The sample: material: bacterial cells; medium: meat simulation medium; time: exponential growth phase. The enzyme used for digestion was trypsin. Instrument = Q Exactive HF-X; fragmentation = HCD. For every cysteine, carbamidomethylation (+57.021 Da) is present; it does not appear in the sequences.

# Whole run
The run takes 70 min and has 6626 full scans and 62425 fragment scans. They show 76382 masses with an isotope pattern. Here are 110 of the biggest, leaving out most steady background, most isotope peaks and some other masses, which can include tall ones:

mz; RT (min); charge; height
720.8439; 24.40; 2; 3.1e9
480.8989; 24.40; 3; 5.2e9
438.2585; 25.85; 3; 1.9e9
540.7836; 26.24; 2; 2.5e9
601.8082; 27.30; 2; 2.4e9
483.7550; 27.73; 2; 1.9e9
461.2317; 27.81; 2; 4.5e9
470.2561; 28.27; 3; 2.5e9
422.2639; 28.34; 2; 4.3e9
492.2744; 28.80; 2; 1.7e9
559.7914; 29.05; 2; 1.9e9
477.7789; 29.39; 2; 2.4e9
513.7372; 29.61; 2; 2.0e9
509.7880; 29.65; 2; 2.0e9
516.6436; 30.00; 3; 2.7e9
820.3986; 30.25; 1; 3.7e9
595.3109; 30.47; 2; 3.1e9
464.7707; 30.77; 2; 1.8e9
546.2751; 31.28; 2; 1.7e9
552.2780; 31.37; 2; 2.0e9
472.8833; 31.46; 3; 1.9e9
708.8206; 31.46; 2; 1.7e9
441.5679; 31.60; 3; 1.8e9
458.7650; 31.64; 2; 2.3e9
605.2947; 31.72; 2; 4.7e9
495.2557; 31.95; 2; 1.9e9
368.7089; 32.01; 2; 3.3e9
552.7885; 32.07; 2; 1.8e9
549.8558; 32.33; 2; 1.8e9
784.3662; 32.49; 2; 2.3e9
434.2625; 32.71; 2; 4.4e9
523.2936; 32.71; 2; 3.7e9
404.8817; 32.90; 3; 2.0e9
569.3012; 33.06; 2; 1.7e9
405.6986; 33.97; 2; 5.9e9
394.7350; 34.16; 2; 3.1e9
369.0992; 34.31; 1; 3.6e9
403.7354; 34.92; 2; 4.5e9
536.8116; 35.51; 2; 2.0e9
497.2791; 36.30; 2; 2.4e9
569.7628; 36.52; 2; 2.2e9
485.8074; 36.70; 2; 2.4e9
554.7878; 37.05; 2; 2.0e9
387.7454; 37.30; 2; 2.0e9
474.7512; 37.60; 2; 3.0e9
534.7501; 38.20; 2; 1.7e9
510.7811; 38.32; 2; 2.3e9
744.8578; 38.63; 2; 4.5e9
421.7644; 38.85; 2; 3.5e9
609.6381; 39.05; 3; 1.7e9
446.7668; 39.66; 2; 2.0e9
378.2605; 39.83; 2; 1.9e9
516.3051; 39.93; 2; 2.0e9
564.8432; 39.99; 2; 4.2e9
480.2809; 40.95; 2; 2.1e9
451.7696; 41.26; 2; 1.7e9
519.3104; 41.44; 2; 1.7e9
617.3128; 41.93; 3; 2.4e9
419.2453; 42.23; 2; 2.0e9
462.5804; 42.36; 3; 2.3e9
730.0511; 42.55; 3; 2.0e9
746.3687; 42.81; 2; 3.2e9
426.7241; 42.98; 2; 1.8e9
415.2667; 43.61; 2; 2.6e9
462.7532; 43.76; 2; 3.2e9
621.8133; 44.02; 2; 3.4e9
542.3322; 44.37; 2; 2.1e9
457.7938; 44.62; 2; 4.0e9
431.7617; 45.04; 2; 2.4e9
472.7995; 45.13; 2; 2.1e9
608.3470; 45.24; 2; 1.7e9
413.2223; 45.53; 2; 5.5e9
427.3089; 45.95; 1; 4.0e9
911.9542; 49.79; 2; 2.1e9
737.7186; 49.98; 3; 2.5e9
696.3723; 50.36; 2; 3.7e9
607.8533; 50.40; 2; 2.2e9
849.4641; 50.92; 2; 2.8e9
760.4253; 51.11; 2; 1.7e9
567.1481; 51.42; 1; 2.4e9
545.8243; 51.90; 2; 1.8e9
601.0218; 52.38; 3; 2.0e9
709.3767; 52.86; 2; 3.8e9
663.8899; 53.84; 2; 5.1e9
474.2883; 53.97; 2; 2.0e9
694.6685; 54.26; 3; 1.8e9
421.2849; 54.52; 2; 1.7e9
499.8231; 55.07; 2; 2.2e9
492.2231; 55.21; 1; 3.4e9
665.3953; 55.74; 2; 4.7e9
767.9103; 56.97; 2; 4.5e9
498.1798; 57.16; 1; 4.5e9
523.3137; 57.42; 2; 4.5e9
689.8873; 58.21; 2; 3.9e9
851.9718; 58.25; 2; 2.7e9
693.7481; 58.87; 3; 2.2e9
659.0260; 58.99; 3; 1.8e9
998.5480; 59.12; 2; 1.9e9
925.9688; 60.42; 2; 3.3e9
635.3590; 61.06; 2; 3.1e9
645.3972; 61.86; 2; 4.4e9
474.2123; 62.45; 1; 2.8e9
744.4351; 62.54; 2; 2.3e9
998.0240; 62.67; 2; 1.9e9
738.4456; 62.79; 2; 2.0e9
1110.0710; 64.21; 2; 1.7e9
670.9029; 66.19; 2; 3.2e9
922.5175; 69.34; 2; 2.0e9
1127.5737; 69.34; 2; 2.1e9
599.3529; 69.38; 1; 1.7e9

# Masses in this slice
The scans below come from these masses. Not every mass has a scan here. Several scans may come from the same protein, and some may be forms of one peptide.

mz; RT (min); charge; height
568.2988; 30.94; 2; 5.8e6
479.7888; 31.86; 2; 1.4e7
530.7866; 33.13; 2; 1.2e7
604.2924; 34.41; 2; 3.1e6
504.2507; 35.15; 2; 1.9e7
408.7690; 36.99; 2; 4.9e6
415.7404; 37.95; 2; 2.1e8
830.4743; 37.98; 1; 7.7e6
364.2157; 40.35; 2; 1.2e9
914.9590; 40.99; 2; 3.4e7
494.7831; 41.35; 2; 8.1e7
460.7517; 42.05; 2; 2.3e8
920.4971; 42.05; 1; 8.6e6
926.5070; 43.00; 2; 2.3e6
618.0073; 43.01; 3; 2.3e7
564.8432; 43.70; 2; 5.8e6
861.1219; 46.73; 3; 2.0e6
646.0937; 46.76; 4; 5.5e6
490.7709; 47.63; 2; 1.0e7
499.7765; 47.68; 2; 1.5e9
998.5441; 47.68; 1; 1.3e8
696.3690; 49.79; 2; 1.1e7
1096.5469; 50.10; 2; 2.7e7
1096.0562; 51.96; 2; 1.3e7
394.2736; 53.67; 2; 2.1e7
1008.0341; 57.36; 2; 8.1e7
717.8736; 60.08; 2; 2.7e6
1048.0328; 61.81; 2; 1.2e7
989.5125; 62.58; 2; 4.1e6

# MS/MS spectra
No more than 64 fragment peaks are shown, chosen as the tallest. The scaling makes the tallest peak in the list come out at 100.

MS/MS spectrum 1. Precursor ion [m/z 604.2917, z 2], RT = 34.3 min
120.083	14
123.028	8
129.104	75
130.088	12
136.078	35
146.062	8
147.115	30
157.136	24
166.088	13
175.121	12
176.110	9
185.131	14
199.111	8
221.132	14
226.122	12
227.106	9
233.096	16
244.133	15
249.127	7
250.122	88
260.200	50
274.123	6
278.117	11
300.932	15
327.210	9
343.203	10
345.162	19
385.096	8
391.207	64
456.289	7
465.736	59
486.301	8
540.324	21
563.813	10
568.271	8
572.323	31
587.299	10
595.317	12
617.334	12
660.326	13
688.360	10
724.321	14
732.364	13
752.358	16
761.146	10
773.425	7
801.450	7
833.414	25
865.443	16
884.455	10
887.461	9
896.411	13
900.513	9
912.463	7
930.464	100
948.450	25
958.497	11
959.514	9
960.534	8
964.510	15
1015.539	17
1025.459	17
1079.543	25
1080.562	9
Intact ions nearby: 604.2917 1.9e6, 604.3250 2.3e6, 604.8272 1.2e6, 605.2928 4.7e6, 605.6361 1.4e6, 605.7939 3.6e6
Rank 1: NYPTDEEAIR (prob. 99%)
From: KDGP aldolase family protein (RAK27_10195, A0AAW9K5T9)
Explained peaks:
mz,ion
136.078,imm Y
175.121,y_1
250.122,a_2
278.117,b_2
465.736,y_8(2+)
617.334,y_5
732.364,y_6
833.414,y_7
912.463,y_8-H2O
930.464,y_8

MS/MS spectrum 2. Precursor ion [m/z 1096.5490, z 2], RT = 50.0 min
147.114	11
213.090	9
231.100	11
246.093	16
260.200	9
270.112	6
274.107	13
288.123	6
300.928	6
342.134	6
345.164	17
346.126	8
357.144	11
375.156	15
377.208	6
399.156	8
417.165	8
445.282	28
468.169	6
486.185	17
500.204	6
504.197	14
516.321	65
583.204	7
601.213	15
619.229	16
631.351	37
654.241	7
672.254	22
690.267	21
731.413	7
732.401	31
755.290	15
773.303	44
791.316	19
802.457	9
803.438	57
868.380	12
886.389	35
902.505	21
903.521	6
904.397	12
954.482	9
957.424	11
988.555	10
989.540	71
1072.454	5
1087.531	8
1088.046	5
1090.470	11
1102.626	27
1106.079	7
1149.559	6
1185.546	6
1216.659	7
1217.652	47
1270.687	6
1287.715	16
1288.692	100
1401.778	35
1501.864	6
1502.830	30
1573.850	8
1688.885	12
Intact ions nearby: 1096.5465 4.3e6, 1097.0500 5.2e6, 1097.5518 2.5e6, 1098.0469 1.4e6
Rank 1: SGETEDATIADISVATN[Deamidated]AGQIK (prob. 99%)
From: Enolase (eno, A0AAW9JYH5)
Explained peaks:
mz,ion
147.114,y_1
213.090,int(ET-H2O)
231.100,int(ET)
260.200,y_2
270.112,int(GET-H2O)
274.107,b_3
288.123,int(GET)
346.126,int(TED)
357.144,b_4-H2O
375.156,b_4
417.165,int(GETE)
445.282,y_4
486.185,b_5-H2O
504.197,b_5
516.321,y_5
601.213,b_6-H2O
619.229,b_6
631.351,y_6
672.254,b_7-H2O
690.267,b_7
732.401,y_7
773.303,b_8-H2O
791.316,b_8
803.438,y_8
886.389,b_9-H2O
902.505,y_9
904.397,b_9
957.424,b_10-H2O
989.540,y_10
1072.454,b_11-H2O
1090.470,b_11
1102.626,y_11
1185.546,b_12-H2O
1217.652,y_12
1270.687,y_13-H2O
1288.692,y_13
1401.778,y_14
1502.830,y_15
1688.885,y_17

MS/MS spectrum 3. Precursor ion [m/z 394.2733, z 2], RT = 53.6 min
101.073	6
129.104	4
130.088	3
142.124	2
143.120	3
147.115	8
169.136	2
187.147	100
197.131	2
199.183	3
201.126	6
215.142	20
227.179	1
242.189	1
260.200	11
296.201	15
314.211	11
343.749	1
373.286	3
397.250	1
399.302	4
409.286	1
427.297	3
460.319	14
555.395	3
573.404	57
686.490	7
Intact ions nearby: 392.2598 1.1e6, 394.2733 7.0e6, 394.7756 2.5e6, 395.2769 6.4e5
Rank 1: TLLSLIK (prob. 99%)
From: KDGP aldolase family protein (RAK27_10195, A0AAW9K5T9)
Explained peaks:
mz,ion
129.104,y_1-H2O
130.088,y_1-NH3
147.115,y_1
187.147,a_2
197.131,b_2-H2O
199.183,int(LL-CO)
201.126,int(LS)
215.142,b_2
227.179,int(LL)
242.189,y_2-H2O
260.200,y_2
296.201,int(LLS-H2O)
314.211,int(LLS)
343.749,y_6(2+)
373.286,y_3
397.250,b_4-H2O
427.297,int(LLSL)
460.319,y_4
555.395,y_5-H2O
573.404,y_5
686.490,y_6

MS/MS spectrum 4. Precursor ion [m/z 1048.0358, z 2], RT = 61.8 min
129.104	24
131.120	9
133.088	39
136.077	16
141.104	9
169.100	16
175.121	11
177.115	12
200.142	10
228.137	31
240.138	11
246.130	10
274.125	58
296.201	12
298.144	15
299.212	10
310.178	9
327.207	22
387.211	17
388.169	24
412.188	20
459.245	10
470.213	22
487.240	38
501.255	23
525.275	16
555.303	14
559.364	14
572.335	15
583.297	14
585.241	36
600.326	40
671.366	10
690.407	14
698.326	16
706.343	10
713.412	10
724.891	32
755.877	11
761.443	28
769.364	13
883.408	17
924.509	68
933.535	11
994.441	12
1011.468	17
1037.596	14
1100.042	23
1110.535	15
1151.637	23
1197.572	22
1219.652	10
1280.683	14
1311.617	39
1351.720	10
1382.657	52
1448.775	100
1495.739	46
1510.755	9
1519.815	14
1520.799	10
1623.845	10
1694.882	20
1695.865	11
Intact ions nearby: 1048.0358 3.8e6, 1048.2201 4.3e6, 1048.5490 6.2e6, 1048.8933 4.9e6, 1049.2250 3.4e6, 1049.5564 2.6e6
Rank 1: ICLNVLANSVQNAIDCYK (prob. 99%)
From: KDGP aldolase family protein (RAK27_10195, A0AAW9K5T9)
Explained peaks:
mz,ion
129.104,y_1-H2O
136.077,imm Y
246.130,a_2
274.125,b_2
310.178,y_2
327.207,int(LNV)
387.211,b_3
388.169,int(CLN)
470.213,y_3
487.240,int(CLNV)
501.255,b_4
583.297,b_5-NH3
585.241,y_4
600.326,b_5
698.326,y_5
713.412,b_6
769.364,y_6
883.408,y_7
994.441,y_8-NH3
1011.468,y_8
1110.535,y_9
1197.572,y_10
1311.617,y_11
1382.657,y_12
1495.739,y_13

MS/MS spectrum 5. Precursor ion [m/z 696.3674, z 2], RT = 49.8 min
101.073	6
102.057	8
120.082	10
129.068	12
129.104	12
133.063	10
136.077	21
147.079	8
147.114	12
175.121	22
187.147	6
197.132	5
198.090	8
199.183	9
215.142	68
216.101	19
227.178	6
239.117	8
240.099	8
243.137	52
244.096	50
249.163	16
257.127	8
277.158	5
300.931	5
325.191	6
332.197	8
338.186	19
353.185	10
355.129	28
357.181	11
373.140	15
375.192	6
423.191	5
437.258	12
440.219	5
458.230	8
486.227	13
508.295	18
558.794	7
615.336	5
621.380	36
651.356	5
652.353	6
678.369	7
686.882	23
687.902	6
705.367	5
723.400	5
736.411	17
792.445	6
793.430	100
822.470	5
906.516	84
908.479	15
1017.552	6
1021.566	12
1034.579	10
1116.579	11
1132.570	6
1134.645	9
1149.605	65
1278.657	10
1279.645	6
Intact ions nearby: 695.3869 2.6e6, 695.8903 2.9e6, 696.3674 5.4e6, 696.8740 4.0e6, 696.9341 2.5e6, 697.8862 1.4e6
Rank 1: IEDQLGDLAVYR (prob. 90%)
From: Enolase (eno, A0AAW9JYH5)
Explained peaks:
mz,ion
101.073,imm Q
102.057,imm E
136.077,imm Y
175.121,y_1
215.142,a_2
216.101,int(DQ-CO)
243.137,b_2
244.096,int(DQ)
338.186,y_2
355.129,int(EDQ-H2O)
357.181,int(DQL)
373.140,int(EDQ)
437.258,y_3
458.230,a_4
486.227,b_4
508.295,y_4
621.380,y_5
736.411,y_6
793.430,y_7
906.516,y_8
1017.552,y_9-NH3
1034.579,y_9
1132.570,y_10-NH3
1149.605,y_10
1278.657,y_11

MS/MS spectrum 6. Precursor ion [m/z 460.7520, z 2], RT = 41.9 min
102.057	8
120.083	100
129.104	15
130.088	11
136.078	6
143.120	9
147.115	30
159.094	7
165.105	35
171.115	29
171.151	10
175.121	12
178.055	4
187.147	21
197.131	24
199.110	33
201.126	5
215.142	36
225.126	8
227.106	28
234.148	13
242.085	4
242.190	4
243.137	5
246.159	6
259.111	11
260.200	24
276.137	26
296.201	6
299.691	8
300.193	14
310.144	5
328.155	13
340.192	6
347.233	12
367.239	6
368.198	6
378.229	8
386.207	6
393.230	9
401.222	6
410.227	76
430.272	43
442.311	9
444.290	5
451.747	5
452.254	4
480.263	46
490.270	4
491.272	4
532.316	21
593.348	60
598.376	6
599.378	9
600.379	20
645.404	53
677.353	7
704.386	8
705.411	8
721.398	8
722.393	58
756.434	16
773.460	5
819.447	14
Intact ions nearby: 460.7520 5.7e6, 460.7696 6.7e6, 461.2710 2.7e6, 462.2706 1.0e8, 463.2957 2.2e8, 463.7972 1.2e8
Rank 1: TPELSFAR (prob. 99%)
From: Ribosome-binding factor A (rbfA, A0AAW9JWV3)
Explained peaks:
mz,ion
102.057,imm E
120.083,imm F
171.115,a_2
175.121,y_1
199.110,b_2
201.126,int(LS)
215.142,int(EL-CO)
225.126,int(EL-H2O)
227.106,int(PE)
243.137,int(EL)
246.159,y_2
310.144,b_3-H2O
328.155,b_3
340.192,int(PEL)
393.230,y_3
401.222,y_7-H2O(2+)
410.227,y_7(2+)
451.747,prec-H2O(2+)
480.263,y_4
593.348,y_5
704.386,y_6-H2O
722.393,y_6
819.447,y_7

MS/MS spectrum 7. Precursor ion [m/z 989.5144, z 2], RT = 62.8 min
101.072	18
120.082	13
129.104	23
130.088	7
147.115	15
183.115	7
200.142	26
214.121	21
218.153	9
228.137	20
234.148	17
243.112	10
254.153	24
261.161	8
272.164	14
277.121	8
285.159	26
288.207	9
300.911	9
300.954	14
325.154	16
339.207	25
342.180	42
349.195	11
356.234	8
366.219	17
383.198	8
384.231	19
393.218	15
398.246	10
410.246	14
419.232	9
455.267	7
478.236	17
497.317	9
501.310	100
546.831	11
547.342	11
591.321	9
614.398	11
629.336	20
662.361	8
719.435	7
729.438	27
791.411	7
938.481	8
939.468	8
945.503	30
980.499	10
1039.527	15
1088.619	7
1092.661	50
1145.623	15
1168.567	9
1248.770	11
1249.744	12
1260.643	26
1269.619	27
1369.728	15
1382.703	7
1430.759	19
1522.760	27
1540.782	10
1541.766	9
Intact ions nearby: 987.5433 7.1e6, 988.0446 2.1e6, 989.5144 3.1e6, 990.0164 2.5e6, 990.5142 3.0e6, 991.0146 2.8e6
Rank 1: VNQ[Ammonia-loss]IGTLTETFEAIEMAK (prob. 30%)
From: Enolase (eno, A0AAW9JYH5), if the peptide is right
Explained peaks:
mz,ion
120.082,imm F
129.104,y_1-H2O
130.088,y_1-NH3
147.115,y_1
200.142,y_2-H2O
214.121,b_2
218.153,y_2
254.153,int(IGT-H2O)
272.164,int(IGT)
325.154,b_3
349.195,y_3
383.198,int(Q[Ammonia-loss]IGT)
478.236,y_4
591.321,y_5
662.361,y_6
791.411,y_7
938.481,y_8
980.499,prec-H2O(2+)
1039.527,y_9
1168.567,y_10
1269.619,y_11
1382.703,y_12
1522.760,y_14-H2O
1540.782,y_14

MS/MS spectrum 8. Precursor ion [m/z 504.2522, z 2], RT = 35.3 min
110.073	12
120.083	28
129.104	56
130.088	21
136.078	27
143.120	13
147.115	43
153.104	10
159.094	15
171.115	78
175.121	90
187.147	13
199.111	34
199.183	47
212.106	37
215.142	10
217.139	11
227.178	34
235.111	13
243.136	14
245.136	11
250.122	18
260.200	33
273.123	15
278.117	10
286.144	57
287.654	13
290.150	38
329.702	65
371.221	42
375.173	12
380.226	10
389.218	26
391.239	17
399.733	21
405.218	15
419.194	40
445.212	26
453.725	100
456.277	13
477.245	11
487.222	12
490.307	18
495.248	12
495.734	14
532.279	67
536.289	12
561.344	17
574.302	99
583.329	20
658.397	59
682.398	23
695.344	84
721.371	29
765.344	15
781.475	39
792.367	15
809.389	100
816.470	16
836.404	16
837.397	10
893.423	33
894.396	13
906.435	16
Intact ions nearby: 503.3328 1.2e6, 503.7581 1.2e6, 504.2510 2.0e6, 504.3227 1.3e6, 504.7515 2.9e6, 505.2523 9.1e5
Rank 1: TPNYLEDR (prob. 99%)
From: KDGP aldolase family protein (RAK27_10195, A0AAW9K5T9)
Explained peaks:
mz,ion
136.078,imm Y
171.115,a_2
175.121,y_1
199.111,b_2
273.123,y_2-NH3
290.150,y_2
375.173,int(PNY)
419.194,y_3
445.212,y_7-NH3(2+)
453.725,y_7(2+)
495.248,prec-H2O(2+)
495.734,prec-NH3(2+)
532.279,y_4
695.344,y_5
792.367,y_6-NH3
809.389,y_6
906.435,y_7

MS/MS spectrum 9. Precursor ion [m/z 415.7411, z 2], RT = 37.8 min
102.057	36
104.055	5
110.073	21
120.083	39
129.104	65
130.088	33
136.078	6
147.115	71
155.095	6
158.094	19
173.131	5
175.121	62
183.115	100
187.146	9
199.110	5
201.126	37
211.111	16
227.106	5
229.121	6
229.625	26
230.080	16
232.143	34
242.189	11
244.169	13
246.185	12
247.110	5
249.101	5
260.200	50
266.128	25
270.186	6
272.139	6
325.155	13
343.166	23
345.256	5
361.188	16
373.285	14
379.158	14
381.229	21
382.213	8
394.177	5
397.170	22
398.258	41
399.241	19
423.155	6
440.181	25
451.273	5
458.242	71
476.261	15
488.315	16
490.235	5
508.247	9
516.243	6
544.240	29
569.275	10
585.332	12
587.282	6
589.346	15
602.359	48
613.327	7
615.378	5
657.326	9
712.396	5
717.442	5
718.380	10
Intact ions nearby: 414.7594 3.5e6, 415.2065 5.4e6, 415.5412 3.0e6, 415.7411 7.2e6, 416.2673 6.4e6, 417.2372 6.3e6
Rank 1: EVNDILK (prob. 99%)
From: Ribosome-binding factor A (rbfA, A0AAW9JWV3)
Explained peaks:
mz,ion
102.057,a_1
129.104,y_1-H2O
130.088,y_1-NH3
147.115,y_1
201.126,a_2
211.111,b_2-H2O
229.121,b_2
242.189,y_2-H2O
260.200,y_2
325.155,b_3-H2O
343.166,b_3
373.285,y_3
440.181,b_4-H2O
488.315,y_4
585.332,y_5-NH3
602.359,y_5
Further peaks fit a co-eluting peptide: HQMFLEPEGR (3+, m/z 415.21): y_1 175.121, y_2 232.143, b_2 266.128, y_3 361.188, b_3 397.170, y_4 458.242, b_4 544.240, y_5 587.282, b_5 657.326

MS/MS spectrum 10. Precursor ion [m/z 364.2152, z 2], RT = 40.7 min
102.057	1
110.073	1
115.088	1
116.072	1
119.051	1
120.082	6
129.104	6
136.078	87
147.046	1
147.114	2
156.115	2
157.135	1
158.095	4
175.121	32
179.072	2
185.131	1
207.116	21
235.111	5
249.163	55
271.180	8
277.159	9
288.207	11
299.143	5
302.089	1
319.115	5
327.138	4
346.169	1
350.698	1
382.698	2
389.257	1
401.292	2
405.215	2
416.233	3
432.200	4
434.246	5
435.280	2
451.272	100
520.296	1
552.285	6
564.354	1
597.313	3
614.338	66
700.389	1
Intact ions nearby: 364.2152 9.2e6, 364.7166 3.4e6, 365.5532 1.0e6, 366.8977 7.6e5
Rank 1: not identified

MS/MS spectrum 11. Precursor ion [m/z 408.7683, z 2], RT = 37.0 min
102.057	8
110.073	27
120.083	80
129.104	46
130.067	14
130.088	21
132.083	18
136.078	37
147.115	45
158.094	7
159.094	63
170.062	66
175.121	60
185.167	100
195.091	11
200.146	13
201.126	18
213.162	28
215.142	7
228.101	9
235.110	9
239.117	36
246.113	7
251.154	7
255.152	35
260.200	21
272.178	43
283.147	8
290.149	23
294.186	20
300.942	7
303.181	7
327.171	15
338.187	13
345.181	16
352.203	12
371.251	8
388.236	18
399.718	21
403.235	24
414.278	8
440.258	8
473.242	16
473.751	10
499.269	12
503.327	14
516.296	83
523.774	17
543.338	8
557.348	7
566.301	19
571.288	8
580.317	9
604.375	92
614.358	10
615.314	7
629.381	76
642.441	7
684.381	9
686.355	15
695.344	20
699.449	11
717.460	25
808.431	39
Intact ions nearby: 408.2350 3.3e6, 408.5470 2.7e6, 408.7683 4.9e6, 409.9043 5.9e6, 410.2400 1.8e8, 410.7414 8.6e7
Rank 1: VLTGSVLK (prob. 50%) or VLTGSVIK (prob. 50%)
From: WxL domain-containing protein (RAK27_11580, A0AAW9JUR6)
Explained peaks under the best match:
mz,ion
129.104,y_1-H2O
130.088,y_1-NH3
147.115,y_1
185.167,a_2
213.162,b_2
215.142,y_4-NH3(2+)
228.101,int(TGS-H2O)
246.113,int(TGS)
260.200,y_2
345.181,int(TGSV)
440.258,b_5-H2O
503.327,y_5
604.375,y_6
699.449,y_7-H2O
717.460,y_7

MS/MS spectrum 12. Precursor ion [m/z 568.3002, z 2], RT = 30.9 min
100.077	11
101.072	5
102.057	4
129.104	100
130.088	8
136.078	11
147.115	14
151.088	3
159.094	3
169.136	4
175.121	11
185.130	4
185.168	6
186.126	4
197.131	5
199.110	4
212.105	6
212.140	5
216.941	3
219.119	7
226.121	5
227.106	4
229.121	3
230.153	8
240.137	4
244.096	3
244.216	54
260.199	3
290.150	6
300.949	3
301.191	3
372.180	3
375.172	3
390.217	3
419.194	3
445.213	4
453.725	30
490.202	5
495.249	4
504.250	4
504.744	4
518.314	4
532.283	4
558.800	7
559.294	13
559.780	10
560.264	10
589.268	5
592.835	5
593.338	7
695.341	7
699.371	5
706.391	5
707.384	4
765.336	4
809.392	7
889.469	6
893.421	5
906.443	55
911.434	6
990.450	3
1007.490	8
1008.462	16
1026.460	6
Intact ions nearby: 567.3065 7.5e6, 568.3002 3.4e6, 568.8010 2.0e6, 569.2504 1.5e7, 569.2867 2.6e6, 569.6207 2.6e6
Compared with scan 8, the neutral mass is about 128.10 Da heavier. The peaks in common include scan 8's y_1, y_2, y_3, y_4, y_5, y_6, y_7 and y_7(2+).
Rank 1: KTPNYLEDR (prob. 99%)
From: KDGP aldolase family protein (RAK27_10195, A0AAW9K5T9)
Explained peaks:
mz,ion
102.057,imm E
136.078,imm Y
175.121,y_1
212.140,b_2-H2O
230.153,b_2
290.150,y_2
375.172,int(PNY)
419.194,y_3
445.213,y_7-NH3(2+)
453.725,y_7(2+)
495.249,y_8-H2O(2+)
504.250,y_8(2+)
532.283,y_4
559.294,prec-H2O(2+)
559.780,prec-NH3(2+)
695.341,y_5
809.392,y_6
906.443,y_7
1007.490,y_8

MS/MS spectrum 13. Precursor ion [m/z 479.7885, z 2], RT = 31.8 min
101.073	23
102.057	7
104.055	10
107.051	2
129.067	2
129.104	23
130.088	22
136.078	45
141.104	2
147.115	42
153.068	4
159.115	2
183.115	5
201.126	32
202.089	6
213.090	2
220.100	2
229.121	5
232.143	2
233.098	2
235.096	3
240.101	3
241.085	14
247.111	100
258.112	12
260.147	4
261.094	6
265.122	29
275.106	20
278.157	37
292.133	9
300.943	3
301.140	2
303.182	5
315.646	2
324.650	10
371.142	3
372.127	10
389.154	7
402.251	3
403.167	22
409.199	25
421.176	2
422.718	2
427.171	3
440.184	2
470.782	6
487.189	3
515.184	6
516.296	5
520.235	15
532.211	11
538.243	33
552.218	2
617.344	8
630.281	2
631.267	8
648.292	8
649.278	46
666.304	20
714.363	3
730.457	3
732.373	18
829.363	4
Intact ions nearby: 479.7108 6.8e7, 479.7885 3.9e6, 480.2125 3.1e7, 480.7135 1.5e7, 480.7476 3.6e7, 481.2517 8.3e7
Compared with scan 9, this peptide measures about 128.09 Da heavier. Recurring here: that scan's b_2 and y_1. Shifted by that mass: scan 9's y_5 to 730.457 (y_6 here).
Rank 1: EVNDILKK (prob. 75%)
From: Ribosome-binding factor A (rbfA, A0AAW9JWV3), if the peptide is right
Explained peaks:
mz,ion
102.057,a_1
130.088,y_1-NH3
147.115,y_1
201.126,a_2
229.121,b_2
440.184,b_4-H2O
470.782,prec-H2O(2+)
730.457,y_6

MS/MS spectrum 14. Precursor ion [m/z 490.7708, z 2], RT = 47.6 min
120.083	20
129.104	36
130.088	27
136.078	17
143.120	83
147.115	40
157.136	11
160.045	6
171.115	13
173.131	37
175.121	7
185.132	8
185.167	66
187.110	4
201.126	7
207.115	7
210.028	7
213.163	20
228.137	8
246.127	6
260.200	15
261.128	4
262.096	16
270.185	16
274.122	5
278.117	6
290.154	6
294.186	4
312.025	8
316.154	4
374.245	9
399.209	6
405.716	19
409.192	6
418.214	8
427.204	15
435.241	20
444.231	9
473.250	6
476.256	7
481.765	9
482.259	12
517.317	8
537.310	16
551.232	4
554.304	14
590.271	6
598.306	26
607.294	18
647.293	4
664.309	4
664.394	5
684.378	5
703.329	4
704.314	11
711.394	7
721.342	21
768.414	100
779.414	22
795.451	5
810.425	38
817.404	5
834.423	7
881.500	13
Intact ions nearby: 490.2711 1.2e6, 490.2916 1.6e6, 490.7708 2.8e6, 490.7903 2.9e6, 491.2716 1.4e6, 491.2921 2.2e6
Rank 1: GLGS[Dehydrated]FYNLK (prob. 90%)
From: Enolase (eno, A0AAW9JYH5)
Explained peaks:
mz,ion
120.083,imm F
129.104,y_1-H2O
130.088,y_1-NH3
136.078,imm Y
143.120,a_2
147.115,y_1
171.115,b_2
228.137,b_3
260.200,y_2
274.122,int(GS[Dehydrated]F)
278.117,int(YN)
374.245,y_3
405.716,y_7(2+)
444.231,b_5
481.765,prec-H2O(2+)
482.259,prec-NH3(2+)
537.310,y_4
607.294,b_6
684.378,y_5
703.329,b_7-H2O
704.314,b_7-NH3
721.342,b_7
810.425,y_7
817.404,b_8-NH3
834.423,b_8

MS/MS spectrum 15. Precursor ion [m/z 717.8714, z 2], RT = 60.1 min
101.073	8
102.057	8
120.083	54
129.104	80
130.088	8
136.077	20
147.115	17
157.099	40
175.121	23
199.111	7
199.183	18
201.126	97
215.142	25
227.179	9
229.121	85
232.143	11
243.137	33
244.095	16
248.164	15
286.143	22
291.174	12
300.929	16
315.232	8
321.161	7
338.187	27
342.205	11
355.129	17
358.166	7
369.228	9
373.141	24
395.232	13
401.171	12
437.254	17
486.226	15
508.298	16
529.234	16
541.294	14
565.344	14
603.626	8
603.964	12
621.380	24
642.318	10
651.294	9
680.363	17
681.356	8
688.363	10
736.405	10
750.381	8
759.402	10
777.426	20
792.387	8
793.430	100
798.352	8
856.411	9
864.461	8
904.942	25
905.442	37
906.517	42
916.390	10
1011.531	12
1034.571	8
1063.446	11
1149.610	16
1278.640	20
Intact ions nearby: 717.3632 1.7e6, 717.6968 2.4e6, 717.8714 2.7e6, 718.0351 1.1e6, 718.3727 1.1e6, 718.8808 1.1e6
Compared with scan 5, the neutral mass is about 43.01 Da heavier. Recurring here: scan 5's y_4, y_5, y_6, y_7, y_8, y_9, y_10 and y_11. Moved by the same mass: that scan's b_2 to 286.143, b_4 to 529.234.
Rank 1: [Carbamyl]-IEDQLGDLAVYR (prob. 90%)
From: Enolase (eno, A0AAW9JYH5)
Explained peaks:
mz,ion
101.073,imm Q
102.057,imm E
129.104,a_1
136.077,imm Y
157.099,b_1
175.121,y_1
286.143,b_2
321.161,y_2-NH3
338.187,y_2
355.129,int(EDQ-H2O)
373.141,int(EDQ)
401.171,b_3
437.254,y_3
486.226,int(EDQL)
508.298,y_4
529.234,b_4
621.380,y_5
642.318,b_5
736.405,y_6
793.430,y_7
906.517,y_8
1034.571,y_9
1149.610,y_10
1278.640,y_11

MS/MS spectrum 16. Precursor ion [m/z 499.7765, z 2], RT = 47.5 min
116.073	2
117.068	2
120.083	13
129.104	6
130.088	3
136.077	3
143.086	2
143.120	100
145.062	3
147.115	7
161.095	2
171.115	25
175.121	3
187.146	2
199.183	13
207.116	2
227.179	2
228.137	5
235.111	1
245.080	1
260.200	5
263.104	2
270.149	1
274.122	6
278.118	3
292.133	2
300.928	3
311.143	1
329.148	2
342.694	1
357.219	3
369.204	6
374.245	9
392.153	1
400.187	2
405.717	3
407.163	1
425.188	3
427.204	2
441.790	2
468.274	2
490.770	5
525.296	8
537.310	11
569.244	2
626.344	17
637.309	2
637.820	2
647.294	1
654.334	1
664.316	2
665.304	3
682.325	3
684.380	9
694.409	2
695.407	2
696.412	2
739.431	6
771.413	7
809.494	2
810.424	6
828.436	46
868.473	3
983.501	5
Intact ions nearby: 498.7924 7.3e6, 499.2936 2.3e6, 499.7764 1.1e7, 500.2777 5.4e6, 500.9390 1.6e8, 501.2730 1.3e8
Against scan 14, this peptide measures about 18.01 Da heavier. Shared peaks include scan 14's b_2, b_3, y_1, y_2, y_3, y_4 and y_5. Shifted by that mass: that scan's y_7 to 828.436.
Rank 1: GLGSFYNLK (prob. 99%)
From: Enolase (eno, A0AAW9JYH5)
Explained peaks:
mz,ion
117.068,int(GS-CO)
120.083,imm F
129.104,y_1-H2O
130.088,y_1-NH3
136.077,imm Y
143.120,a_2
145.062,int(GS)
147.115,y_1
171.115,b_2
207.116,int(SF-CO)
228.137,b_3
235.111,int(SF)
260.200,y_2
274.122,int(GSF-H2O)
278.118,int(YN)
292.133,int(GSF)
311.143,int(FY)
342.694,y_5(2+)
357.219,y_3-NH3
374.245,y_3
405.717,y_7-H2O(2+)
425.188,int(FYN)
490.770,prec-H2O(2+)
537.310,y_4
684.380,y_5
771.413,y_6
810.424,y_7-H2O
828.436,y_7

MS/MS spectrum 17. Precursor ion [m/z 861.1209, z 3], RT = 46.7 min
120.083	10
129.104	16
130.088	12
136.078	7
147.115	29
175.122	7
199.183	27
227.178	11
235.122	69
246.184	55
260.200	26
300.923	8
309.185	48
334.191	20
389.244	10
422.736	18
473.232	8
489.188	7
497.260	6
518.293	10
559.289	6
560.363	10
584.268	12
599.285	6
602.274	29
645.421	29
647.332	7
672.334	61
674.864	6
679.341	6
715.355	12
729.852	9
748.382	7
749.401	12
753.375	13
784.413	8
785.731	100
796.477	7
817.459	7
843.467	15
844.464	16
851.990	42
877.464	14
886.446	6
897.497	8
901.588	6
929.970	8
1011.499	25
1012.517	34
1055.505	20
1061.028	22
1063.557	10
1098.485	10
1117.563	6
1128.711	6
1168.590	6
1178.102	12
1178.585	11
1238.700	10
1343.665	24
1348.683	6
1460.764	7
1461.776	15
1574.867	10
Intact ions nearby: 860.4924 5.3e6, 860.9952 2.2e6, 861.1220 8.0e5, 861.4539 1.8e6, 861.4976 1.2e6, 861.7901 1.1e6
Rank 1: IIPHVYSSIIDPETGDTRPEDVK (prob. 99%)
From: KDGP aldolase family protein (RAK27_10195, A0AAW9K5T9)
Explained peaks:
mz,ion
129.104,y_1-H2O
130.088,y_1-NH3
136.078,imm Y
147.115,y_1
199.183,a_2
227.178,b_2
246.184,y_2
334.191,int(PHV)
422.736,y_7(2+)
473.232,y_4-NH3
497.260,int(PHVY)
559.289,y_10(2+)
560.363,b_5
672.334,y_12(2+)
729.852,y_13(2+)
753.375,y_20(3+)
785.731,y_21(3+)
844.464,y_7
886.446,y_16(2+)
897.497,b_8
929.970,y_17(2+)
1011.499,y_18(2+)
1061.028,y_19(2+)
1117.563,y_10
1168.590,b_21(2+)
1178.102,y_21(2+)
1238.700,b_11
1343.665,y_12

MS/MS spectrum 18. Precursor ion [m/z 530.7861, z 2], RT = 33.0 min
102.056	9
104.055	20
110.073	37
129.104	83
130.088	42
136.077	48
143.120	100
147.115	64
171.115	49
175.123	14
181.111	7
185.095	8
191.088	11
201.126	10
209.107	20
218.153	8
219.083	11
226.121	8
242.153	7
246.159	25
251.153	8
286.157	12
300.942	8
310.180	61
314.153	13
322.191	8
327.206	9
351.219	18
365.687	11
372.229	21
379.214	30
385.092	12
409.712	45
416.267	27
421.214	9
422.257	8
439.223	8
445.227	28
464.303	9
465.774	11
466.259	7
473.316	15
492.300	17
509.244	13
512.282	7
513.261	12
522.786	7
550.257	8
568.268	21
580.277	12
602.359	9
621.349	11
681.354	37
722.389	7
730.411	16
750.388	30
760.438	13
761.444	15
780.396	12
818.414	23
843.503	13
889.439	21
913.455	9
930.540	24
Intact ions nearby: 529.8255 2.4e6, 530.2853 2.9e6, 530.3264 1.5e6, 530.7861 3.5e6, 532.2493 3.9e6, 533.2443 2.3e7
Rank 1: GLAHIEEYK picked at isotope +1 (prob. 99%)
From: KDGP aldolase family protein (RAK27_10195, A0AAW9K5T9)
Explained peaks:
mz,ion
102.056,imm E
110.073,imm H
129.104,y_1-H2O
130.088,y_1-NH3
136.077,imm Y
143.120,a_2
147.115,y_1
171.115,b_2
181.111,int(AH-CO)
209.107,int(AH)
242.153,b_3
251.153,int(HI)
310.180,y_2
322.191,int(LAH)
351.219,a_4
379.214,b_4
409.712,y_6(2+)
421.214,y_3-H2O
439.223,y_3
445.227,y_7(2+)
464.303,a_5
492.300,b_5
509.244,int(HIEE)
550.257,y_4-H2O
568.268,y_4
621.349,b_6
681.354,y_5
722.389,a_7
750.388,b_7
818.414,y_6
913.455,b_8

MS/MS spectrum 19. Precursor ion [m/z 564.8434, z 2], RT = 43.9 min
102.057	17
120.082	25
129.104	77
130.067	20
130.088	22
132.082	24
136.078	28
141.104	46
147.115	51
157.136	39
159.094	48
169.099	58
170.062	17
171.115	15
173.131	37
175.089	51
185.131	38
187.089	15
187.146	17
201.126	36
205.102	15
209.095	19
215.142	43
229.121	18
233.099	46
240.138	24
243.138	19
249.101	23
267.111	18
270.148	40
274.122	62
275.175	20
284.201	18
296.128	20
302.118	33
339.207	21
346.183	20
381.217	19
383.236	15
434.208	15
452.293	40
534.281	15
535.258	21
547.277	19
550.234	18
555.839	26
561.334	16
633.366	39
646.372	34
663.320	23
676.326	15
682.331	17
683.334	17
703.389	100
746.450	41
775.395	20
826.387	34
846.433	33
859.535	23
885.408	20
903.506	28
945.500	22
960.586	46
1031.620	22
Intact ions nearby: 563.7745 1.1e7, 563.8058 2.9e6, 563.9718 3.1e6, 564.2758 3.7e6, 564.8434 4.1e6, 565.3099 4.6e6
Rank 1: no confident match

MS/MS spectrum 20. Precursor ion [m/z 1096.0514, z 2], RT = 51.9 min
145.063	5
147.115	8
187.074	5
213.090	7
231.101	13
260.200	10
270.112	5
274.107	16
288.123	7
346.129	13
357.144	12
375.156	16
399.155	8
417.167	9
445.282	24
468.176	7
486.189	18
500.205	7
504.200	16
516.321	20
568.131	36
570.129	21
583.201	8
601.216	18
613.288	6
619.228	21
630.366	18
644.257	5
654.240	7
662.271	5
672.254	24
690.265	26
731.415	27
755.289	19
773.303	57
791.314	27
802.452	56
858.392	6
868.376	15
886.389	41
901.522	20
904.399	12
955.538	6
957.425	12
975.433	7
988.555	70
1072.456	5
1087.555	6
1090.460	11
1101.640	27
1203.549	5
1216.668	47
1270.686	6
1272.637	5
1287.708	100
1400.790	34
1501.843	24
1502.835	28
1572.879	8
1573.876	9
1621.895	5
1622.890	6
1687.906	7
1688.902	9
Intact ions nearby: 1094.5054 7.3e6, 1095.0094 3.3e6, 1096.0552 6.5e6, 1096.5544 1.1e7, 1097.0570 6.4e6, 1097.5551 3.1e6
Compared with scan 2, the neutral mass is about 1.00 Da lighter. The peaks in common include scan 2's b_7, b_8, b_9, b_11, y_1, y_2, y_4 and y_5. Shifted by that mass: that scan's y_6 to 630.366, y_7 to 731.415, y_8 to 802.452, y_9 to 901.522, y_10 to 988.555.
Rank 1: SGETEDATIADISVATNAGQIK (prob. 99%)
From: Enolase (eno, A0AAW9JYH5)
Explained peaks:
mz,ion
145.063,b_2
147.115,y_1
187.074,int(GE)
213.090,int(ET-H2O)
231.101,int(ET)
260.200,y_2
270.112,int(GET-H2O)
274.107,b_3
288.123,int(GET)
346.129,int(TED)
357.144,b_4-H2O
375.156,b_4
417.167,int(GETE)
445.282,y_4
486.189,b_5-H2O
504.200,b_5
516.321,y_5
601.216,b_6-H2O
619.228,b_6
630.366,y_6
662.271,a_7
672.254,b_7-H2O
690.265,b_7
731.415,y_7
773.303,b_8-H2O
791.314,b_8
802.452,y_8
886.389,b_9-H2O
901.522,y_9
904.399,b_9
957.425,b_10-H2O
975.433,b_10
988.555,y_10
1072.456,b_11-H2O
1090.460,b_11
1101.640,y_11
1203.549,b_12
1216.668,y_12
1270.686,y_13-NH3
1287.708,y_13
1400.790,y_14
1501.843,y_15
1502.835,y_15 iso1
1572.879,y_16
1573.876,y_16 iso1
1687.906,y_17
1688.902,y_17 iso1

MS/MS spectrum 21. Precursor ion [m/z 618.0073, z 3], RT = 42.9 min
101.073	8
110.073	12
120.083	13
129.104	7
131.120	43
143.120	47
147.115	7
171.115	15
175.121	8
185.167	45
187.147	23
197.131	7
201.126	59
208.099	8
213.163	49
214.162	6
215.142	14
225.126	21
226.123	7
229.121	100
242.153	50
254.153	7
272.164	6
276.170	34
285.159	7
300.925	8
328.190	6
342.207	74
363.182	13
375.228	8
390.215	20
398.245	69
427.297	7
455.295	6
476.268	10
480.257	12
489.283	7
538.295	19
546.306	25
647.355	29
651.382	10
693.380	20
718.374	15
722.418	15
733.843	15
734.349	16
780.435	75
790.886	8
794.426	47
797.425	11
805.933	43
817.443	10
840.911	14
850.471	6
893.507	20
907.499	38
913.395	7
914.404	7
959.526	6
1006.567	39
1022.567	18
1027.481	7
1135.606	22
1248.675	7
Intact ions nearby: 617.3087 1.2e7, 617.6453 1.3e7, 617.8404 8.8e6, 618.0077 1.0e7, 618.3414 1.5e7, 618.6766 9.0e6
Rank 1: LQPQHINQVFTGVGASR (prob. 99%)
From: KDGP aldolase family protein (RAK27_10195, A0AAW9K5T9)
Explained peaks:
mz,ion
101.073,imm Q
110.073,imm H
120.083,imm F
175.121,y_1
225.126,b_2-NH3
242.153,b_2
285.159,int(GVGA)
363.182,int(PQH)
390.215,y_4
476.268,int(PQHI)
489.283,y_5
546.306,y_6
647.355,y_7
693.380,y_13(2+)
718.374,int(PQHINQ)
794.426,y_8
797.425,y_15-NH3(2+)
805.933,y_15(2+)
959.526,b_8
1135.606,y_11
1248.675,y_12
Further peaks fit a co-eluting peptide: VEVGQAIYVEK (2+, m/z 617.85): y_1 147.115, b_2 229.121, b_3 328.190, y_3 375.228, y_4 538.295, y_5 651.382, y_6 722.418, y_8 907.499, y_9 1006.567

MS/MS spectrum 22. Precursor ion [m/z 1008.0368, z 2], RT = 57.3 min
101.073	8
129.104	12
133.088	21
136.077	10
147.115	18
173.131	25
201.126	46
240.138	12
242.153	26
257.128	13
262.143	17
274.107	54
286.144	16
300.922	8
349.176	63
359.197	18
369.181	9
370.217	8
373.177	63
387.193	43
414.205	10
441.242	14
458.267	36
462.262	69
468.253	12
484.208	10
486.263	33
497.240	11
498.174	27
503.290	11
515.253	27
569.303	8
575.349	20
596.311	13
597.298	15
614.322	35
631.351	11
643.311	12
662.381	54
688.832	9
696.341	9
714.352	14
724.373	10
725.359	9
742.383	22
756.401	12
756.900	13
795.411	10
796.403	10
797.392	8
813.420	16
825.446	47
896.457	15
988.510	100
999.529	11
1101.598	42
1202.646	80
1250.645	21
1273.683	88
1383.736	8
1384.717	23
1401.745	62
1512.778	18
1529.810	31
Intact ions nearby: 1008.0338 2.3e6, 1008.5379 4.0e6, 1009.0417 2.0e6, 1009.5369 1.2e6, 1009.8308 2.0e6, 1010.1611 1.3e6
Rank 1: VTGDLQQATIYYSILSDK (prob. 99%)
From: Ribosome-binding factor A (rbfA, A0AAW9JWV3)
Explained peaks:
mz,ion
101.073,imm Q
129.104,y_1-H2O
136.077,imm Y
147.115,y_1
173.131,a_2
201.126,b_2
240.138,b_3-H2O
242.153,int(LQ)
257.128,int(QQ)
262.143,y_2
274.107,int(TGD)
286.144,int(GDL)
349.176,y_3
373.177,b_4
387.193,int(TGDL)
414.205,int(GDLQ)
458.267,a_5
462.262,y_4
468.253,b_5-H2O
486.263,b_5
575.349,y_5
596.311,b_6-H2O
597.298,b_6-NH3
614.322,b_6
662.381,y_6
724.373,b_7-H2O
725.359,b_7-NH3
742.383,b_7
756.401,y_13-H2O(2+)
756.900,y_13-H2O(2+) iso1
795.411,b_8-H2O
813.420,b_8
825.446,y_7
896.457,b_9-H2O
988.510,y_8
999.529,prec-NH3(2+)
1101.598,y_9
1202.646,y_10
1273.683,y_11
1383.736,y_12-H2O
1384.717,y_12-NH3
1401.745,y_12
1512.778,y_13-NH3
1529.810,y_13

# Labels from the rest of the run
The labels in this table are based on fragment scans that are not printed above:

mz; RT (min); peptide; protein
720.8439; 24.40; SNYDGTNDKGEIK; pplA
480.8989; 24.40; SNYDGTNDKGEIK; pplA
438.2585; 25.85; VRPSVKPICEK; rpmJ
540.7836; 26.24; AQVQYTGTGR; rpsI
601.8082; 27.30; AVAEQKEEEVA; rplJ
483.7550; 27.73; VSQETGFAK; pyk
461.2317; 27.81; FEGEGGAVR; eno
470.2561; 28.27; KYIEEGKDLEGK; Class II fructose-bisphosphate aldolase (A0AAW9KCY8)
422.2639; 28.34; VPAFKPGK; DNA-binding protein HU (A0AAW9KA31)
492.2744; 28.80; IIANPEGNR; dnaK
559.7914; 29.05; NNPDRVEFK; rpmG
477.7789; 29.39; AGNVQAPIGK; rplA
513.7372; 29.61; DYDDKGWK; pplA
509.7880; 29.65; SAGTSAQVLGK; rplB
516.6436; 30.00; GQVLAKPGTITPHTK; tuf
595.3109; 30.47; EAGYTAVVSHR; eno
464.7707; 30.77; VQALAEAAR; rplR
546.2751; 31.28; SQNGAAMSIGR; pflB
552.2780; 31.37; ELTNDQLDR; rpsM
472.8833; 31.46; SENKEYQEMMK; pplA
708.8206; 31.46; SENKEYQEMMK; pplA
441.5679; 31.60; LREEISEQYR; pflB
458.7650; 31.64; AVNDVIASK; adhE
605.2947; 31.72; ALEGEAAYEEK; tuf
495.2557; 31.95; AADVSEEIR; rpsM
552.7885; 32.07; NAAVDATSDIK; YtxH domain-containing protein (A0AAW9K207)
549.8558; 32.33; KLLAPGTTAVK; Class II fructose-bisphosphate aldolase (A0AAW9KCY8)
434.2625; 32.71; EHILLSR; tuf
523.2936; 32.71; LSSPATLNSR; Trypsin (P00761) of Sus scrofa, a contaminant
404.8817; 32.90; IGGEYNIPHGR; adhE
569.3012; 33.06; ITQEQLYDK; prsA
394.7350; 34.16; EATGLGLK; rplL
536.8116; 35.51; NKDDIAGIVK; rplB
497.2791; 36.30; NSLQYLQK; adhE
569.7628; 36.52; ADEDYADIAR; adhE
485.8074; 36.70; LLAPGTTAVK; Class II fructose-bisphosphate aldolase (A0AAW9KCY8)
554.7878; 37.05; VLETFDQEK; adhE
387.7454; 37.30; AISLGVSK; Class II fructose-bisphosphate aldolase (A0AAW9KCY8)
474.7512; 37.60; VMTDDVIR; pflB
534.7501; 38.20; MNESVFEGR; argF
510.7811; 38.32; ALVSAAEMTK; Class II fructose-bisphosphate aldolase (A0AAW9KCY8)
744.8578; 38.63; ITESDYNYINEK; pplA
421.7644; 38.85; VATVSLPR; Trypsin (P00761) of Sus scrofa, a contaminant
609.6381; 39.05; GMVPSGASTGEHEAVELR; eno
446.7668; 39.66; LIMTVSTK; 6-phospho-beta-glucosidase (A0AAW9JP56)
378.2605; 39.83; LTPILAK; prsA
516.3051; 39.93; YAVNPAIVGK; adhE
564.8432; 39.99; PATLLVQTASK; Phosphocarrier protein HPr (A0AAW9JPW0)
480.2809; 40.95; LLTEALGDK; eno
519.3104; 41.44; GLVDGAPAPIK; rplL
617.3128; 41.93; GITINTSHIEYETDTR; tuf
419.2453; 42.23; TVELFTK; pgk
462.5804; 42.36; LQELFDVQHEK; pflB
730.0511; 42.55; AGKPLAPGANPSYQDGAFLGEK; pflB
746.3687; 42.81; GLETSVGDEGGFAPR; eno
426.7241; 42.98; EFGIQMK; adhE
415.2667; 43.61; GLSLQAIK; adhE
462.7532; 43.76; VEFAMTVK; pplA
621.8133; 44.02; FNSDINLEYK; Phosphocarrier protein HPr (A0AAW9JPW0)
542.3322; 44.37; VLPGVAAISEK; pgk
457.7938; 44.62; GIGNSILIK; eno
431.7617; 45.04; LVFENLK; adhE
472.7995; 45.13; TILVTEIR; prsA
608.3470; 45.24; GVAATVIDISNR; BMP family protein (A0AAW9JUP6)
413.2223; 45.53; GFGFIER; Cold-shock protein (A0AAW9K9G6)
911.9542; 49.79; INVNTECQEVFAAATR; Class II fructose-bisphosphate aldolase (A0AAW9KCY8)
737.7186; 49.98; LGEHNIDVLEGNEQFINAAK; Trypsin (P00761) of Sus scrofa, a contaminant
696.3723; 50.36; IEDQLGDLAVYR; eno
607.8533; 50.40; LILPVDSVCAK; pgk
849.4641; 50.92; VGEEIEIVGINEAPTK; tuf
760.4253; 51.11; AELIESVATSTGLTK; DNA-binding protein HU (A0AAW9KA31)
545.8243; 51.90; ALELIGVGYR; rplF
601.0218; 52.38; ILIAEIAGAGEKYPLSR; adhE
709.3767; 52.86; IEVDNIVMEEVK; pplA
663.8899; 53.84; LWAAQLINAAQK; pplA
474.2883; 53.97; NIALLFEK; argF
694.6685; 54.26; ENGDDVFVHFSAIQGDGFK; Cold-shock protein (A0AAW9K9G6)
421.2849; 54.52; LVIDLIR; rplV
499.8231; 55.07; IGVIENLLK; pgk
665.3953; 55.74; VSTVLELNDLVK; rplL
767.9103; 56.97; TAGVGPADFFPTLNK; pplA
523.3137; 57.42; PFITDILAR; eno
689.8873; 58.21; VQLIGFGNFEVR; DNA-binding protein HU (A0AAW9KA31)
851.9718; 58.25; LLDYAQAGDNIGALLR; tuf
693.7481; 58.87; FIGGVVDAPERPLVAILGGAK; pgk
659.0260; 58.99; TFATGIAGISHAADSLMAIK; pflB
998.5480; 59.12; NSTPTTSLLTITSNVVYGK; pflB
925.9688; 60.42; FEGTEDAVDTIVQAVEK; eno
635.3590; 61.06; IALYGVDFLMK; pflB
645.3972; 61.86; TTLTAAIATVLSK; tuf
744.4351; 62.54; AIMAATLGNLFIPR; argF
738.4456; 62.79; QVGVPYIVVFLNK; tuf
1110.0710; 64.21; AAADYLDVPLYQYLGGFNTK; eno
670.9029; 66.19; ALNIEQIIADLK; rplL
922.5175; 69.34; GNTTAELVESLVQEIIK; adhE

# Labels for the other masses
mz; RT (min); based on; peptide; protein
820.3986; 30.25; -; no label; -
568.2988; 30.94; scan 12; KTPNYLEDR; KDGP aldolase family protein (A0AAW9K5T9)
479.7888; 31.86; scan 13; EVNDILKK (uncertain); rbfA, if the peptide is right
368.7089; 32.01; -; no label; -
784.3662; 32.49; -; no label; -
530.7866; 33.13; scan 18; GLAHIEEYK picked at isotope +1; KDGP aldolase family protein (A0AAW9K5T9)
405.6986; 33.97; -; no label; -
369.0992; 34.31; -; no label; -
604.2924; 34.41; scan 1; NYPTDEEAIR; KDGP aldolase family protein (A0AAW9K5T9)
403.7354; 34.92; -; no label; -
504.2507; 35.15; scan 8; TPNYLEDR; KDGP aldolase family protein (A0AAW9K5T9)
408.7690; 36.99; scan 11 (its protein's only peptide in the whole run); VLTGSVLK (I or L uncertain); WxL domain-containing protein (A0AAW9JUR6) (rests on one peptide)
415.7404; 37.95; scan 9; EVNDILK; rbfA
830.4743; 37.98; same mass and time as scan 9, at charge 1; EVNDILK; rbfA
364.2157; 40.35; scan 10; no label; -
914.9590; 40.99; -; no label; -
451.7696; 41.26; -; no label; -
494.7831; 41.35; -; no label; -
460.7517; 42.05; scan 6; TPELSFAR; rbfA
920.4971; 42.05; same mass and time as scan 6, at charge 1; TPELSFAR; rbfA
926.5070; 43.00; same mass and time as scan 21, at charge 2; LQPQHINQVFTGVGASR; KDGP aldolase family protein (A0AAW9K5T9)
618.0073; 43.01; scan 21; LQPQHINQVFTGVGASR; KDGP aldolase family protein (A0AAW9K5T9)
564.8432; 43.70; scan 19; no label; -
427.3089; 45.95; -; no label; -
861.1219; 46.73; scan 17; IIPHVYSSIIDPETGDTRPEDVK; KDGP aldolase family protein (A0AAW9K5T9)
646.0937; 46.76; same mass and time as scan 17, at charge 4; IIPHVYSSIIDPETGDTRPEDVK; KDGP aldolase family protein (A0AAW9K5T9)
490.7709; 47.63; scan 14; GLGS[Dehydrated]FYNLK; eno
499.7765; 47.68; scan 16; GLGSFYNLK; eno
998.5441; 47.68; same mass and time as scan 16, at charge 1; GLGSFYNLK; eno
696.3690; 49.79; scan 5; IEDQLGDLAVYR; eno
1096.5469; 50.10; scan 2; SGETEDATIADISVATN[Deamidated]AGQIK; eno
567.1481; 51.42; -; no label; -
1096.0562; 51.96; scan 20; SGETEDATIADISVATNAGQIK; eno
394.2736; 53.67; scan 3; TLLSLIK; KDGP aldolase family protein (A0AAW9K5T9)
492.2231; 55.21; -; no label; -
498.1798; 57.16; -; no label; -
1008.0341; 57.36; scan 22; VTGDLQQATIYYSILSDK; rbfA
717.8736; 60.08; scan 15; [Carbamyl]-IEDQLGDLAVYR; eno
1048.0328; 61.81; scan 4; ICLNVLANSVQNAIDCYK; KDGP aldolase family protein (A0AAW9K5T9)
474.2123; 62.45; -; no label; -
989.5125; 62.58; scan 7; VNQ[Ammonia-loss]IGTLTETFEAIEMAK (only a guess); eno, if the peptide is right
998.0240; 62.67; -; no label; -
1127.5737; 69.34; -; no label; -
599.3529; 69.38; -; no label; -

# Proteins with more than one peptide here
- Scans 1, 3, 4, 8, 12, 17, 18 and 21: 8 peptides of KDGP aldolase family protein (RAK27_10195, A0AAW9K5T9). These scans cover residues 3-29, 43-52, 87-103, 166-174 and 213-242 of its 246 residues.
- Scans 2, 5, 14, 15, 16 and 20: 3 peptides of Enolase (eno, A0AAW9JYH5). These scans cover residues 372-393 and 412-432 of its 434 residues. Scan 7 may belong here too.
- Scans 6, 9 and 22: 3 peptides of Ribosome-binding factor A (rbfA, A0AAW9JWV3). These scans cover residues 16-22, 40-57 and 88-95 of its 115 residues. Scan 13 may belong here too.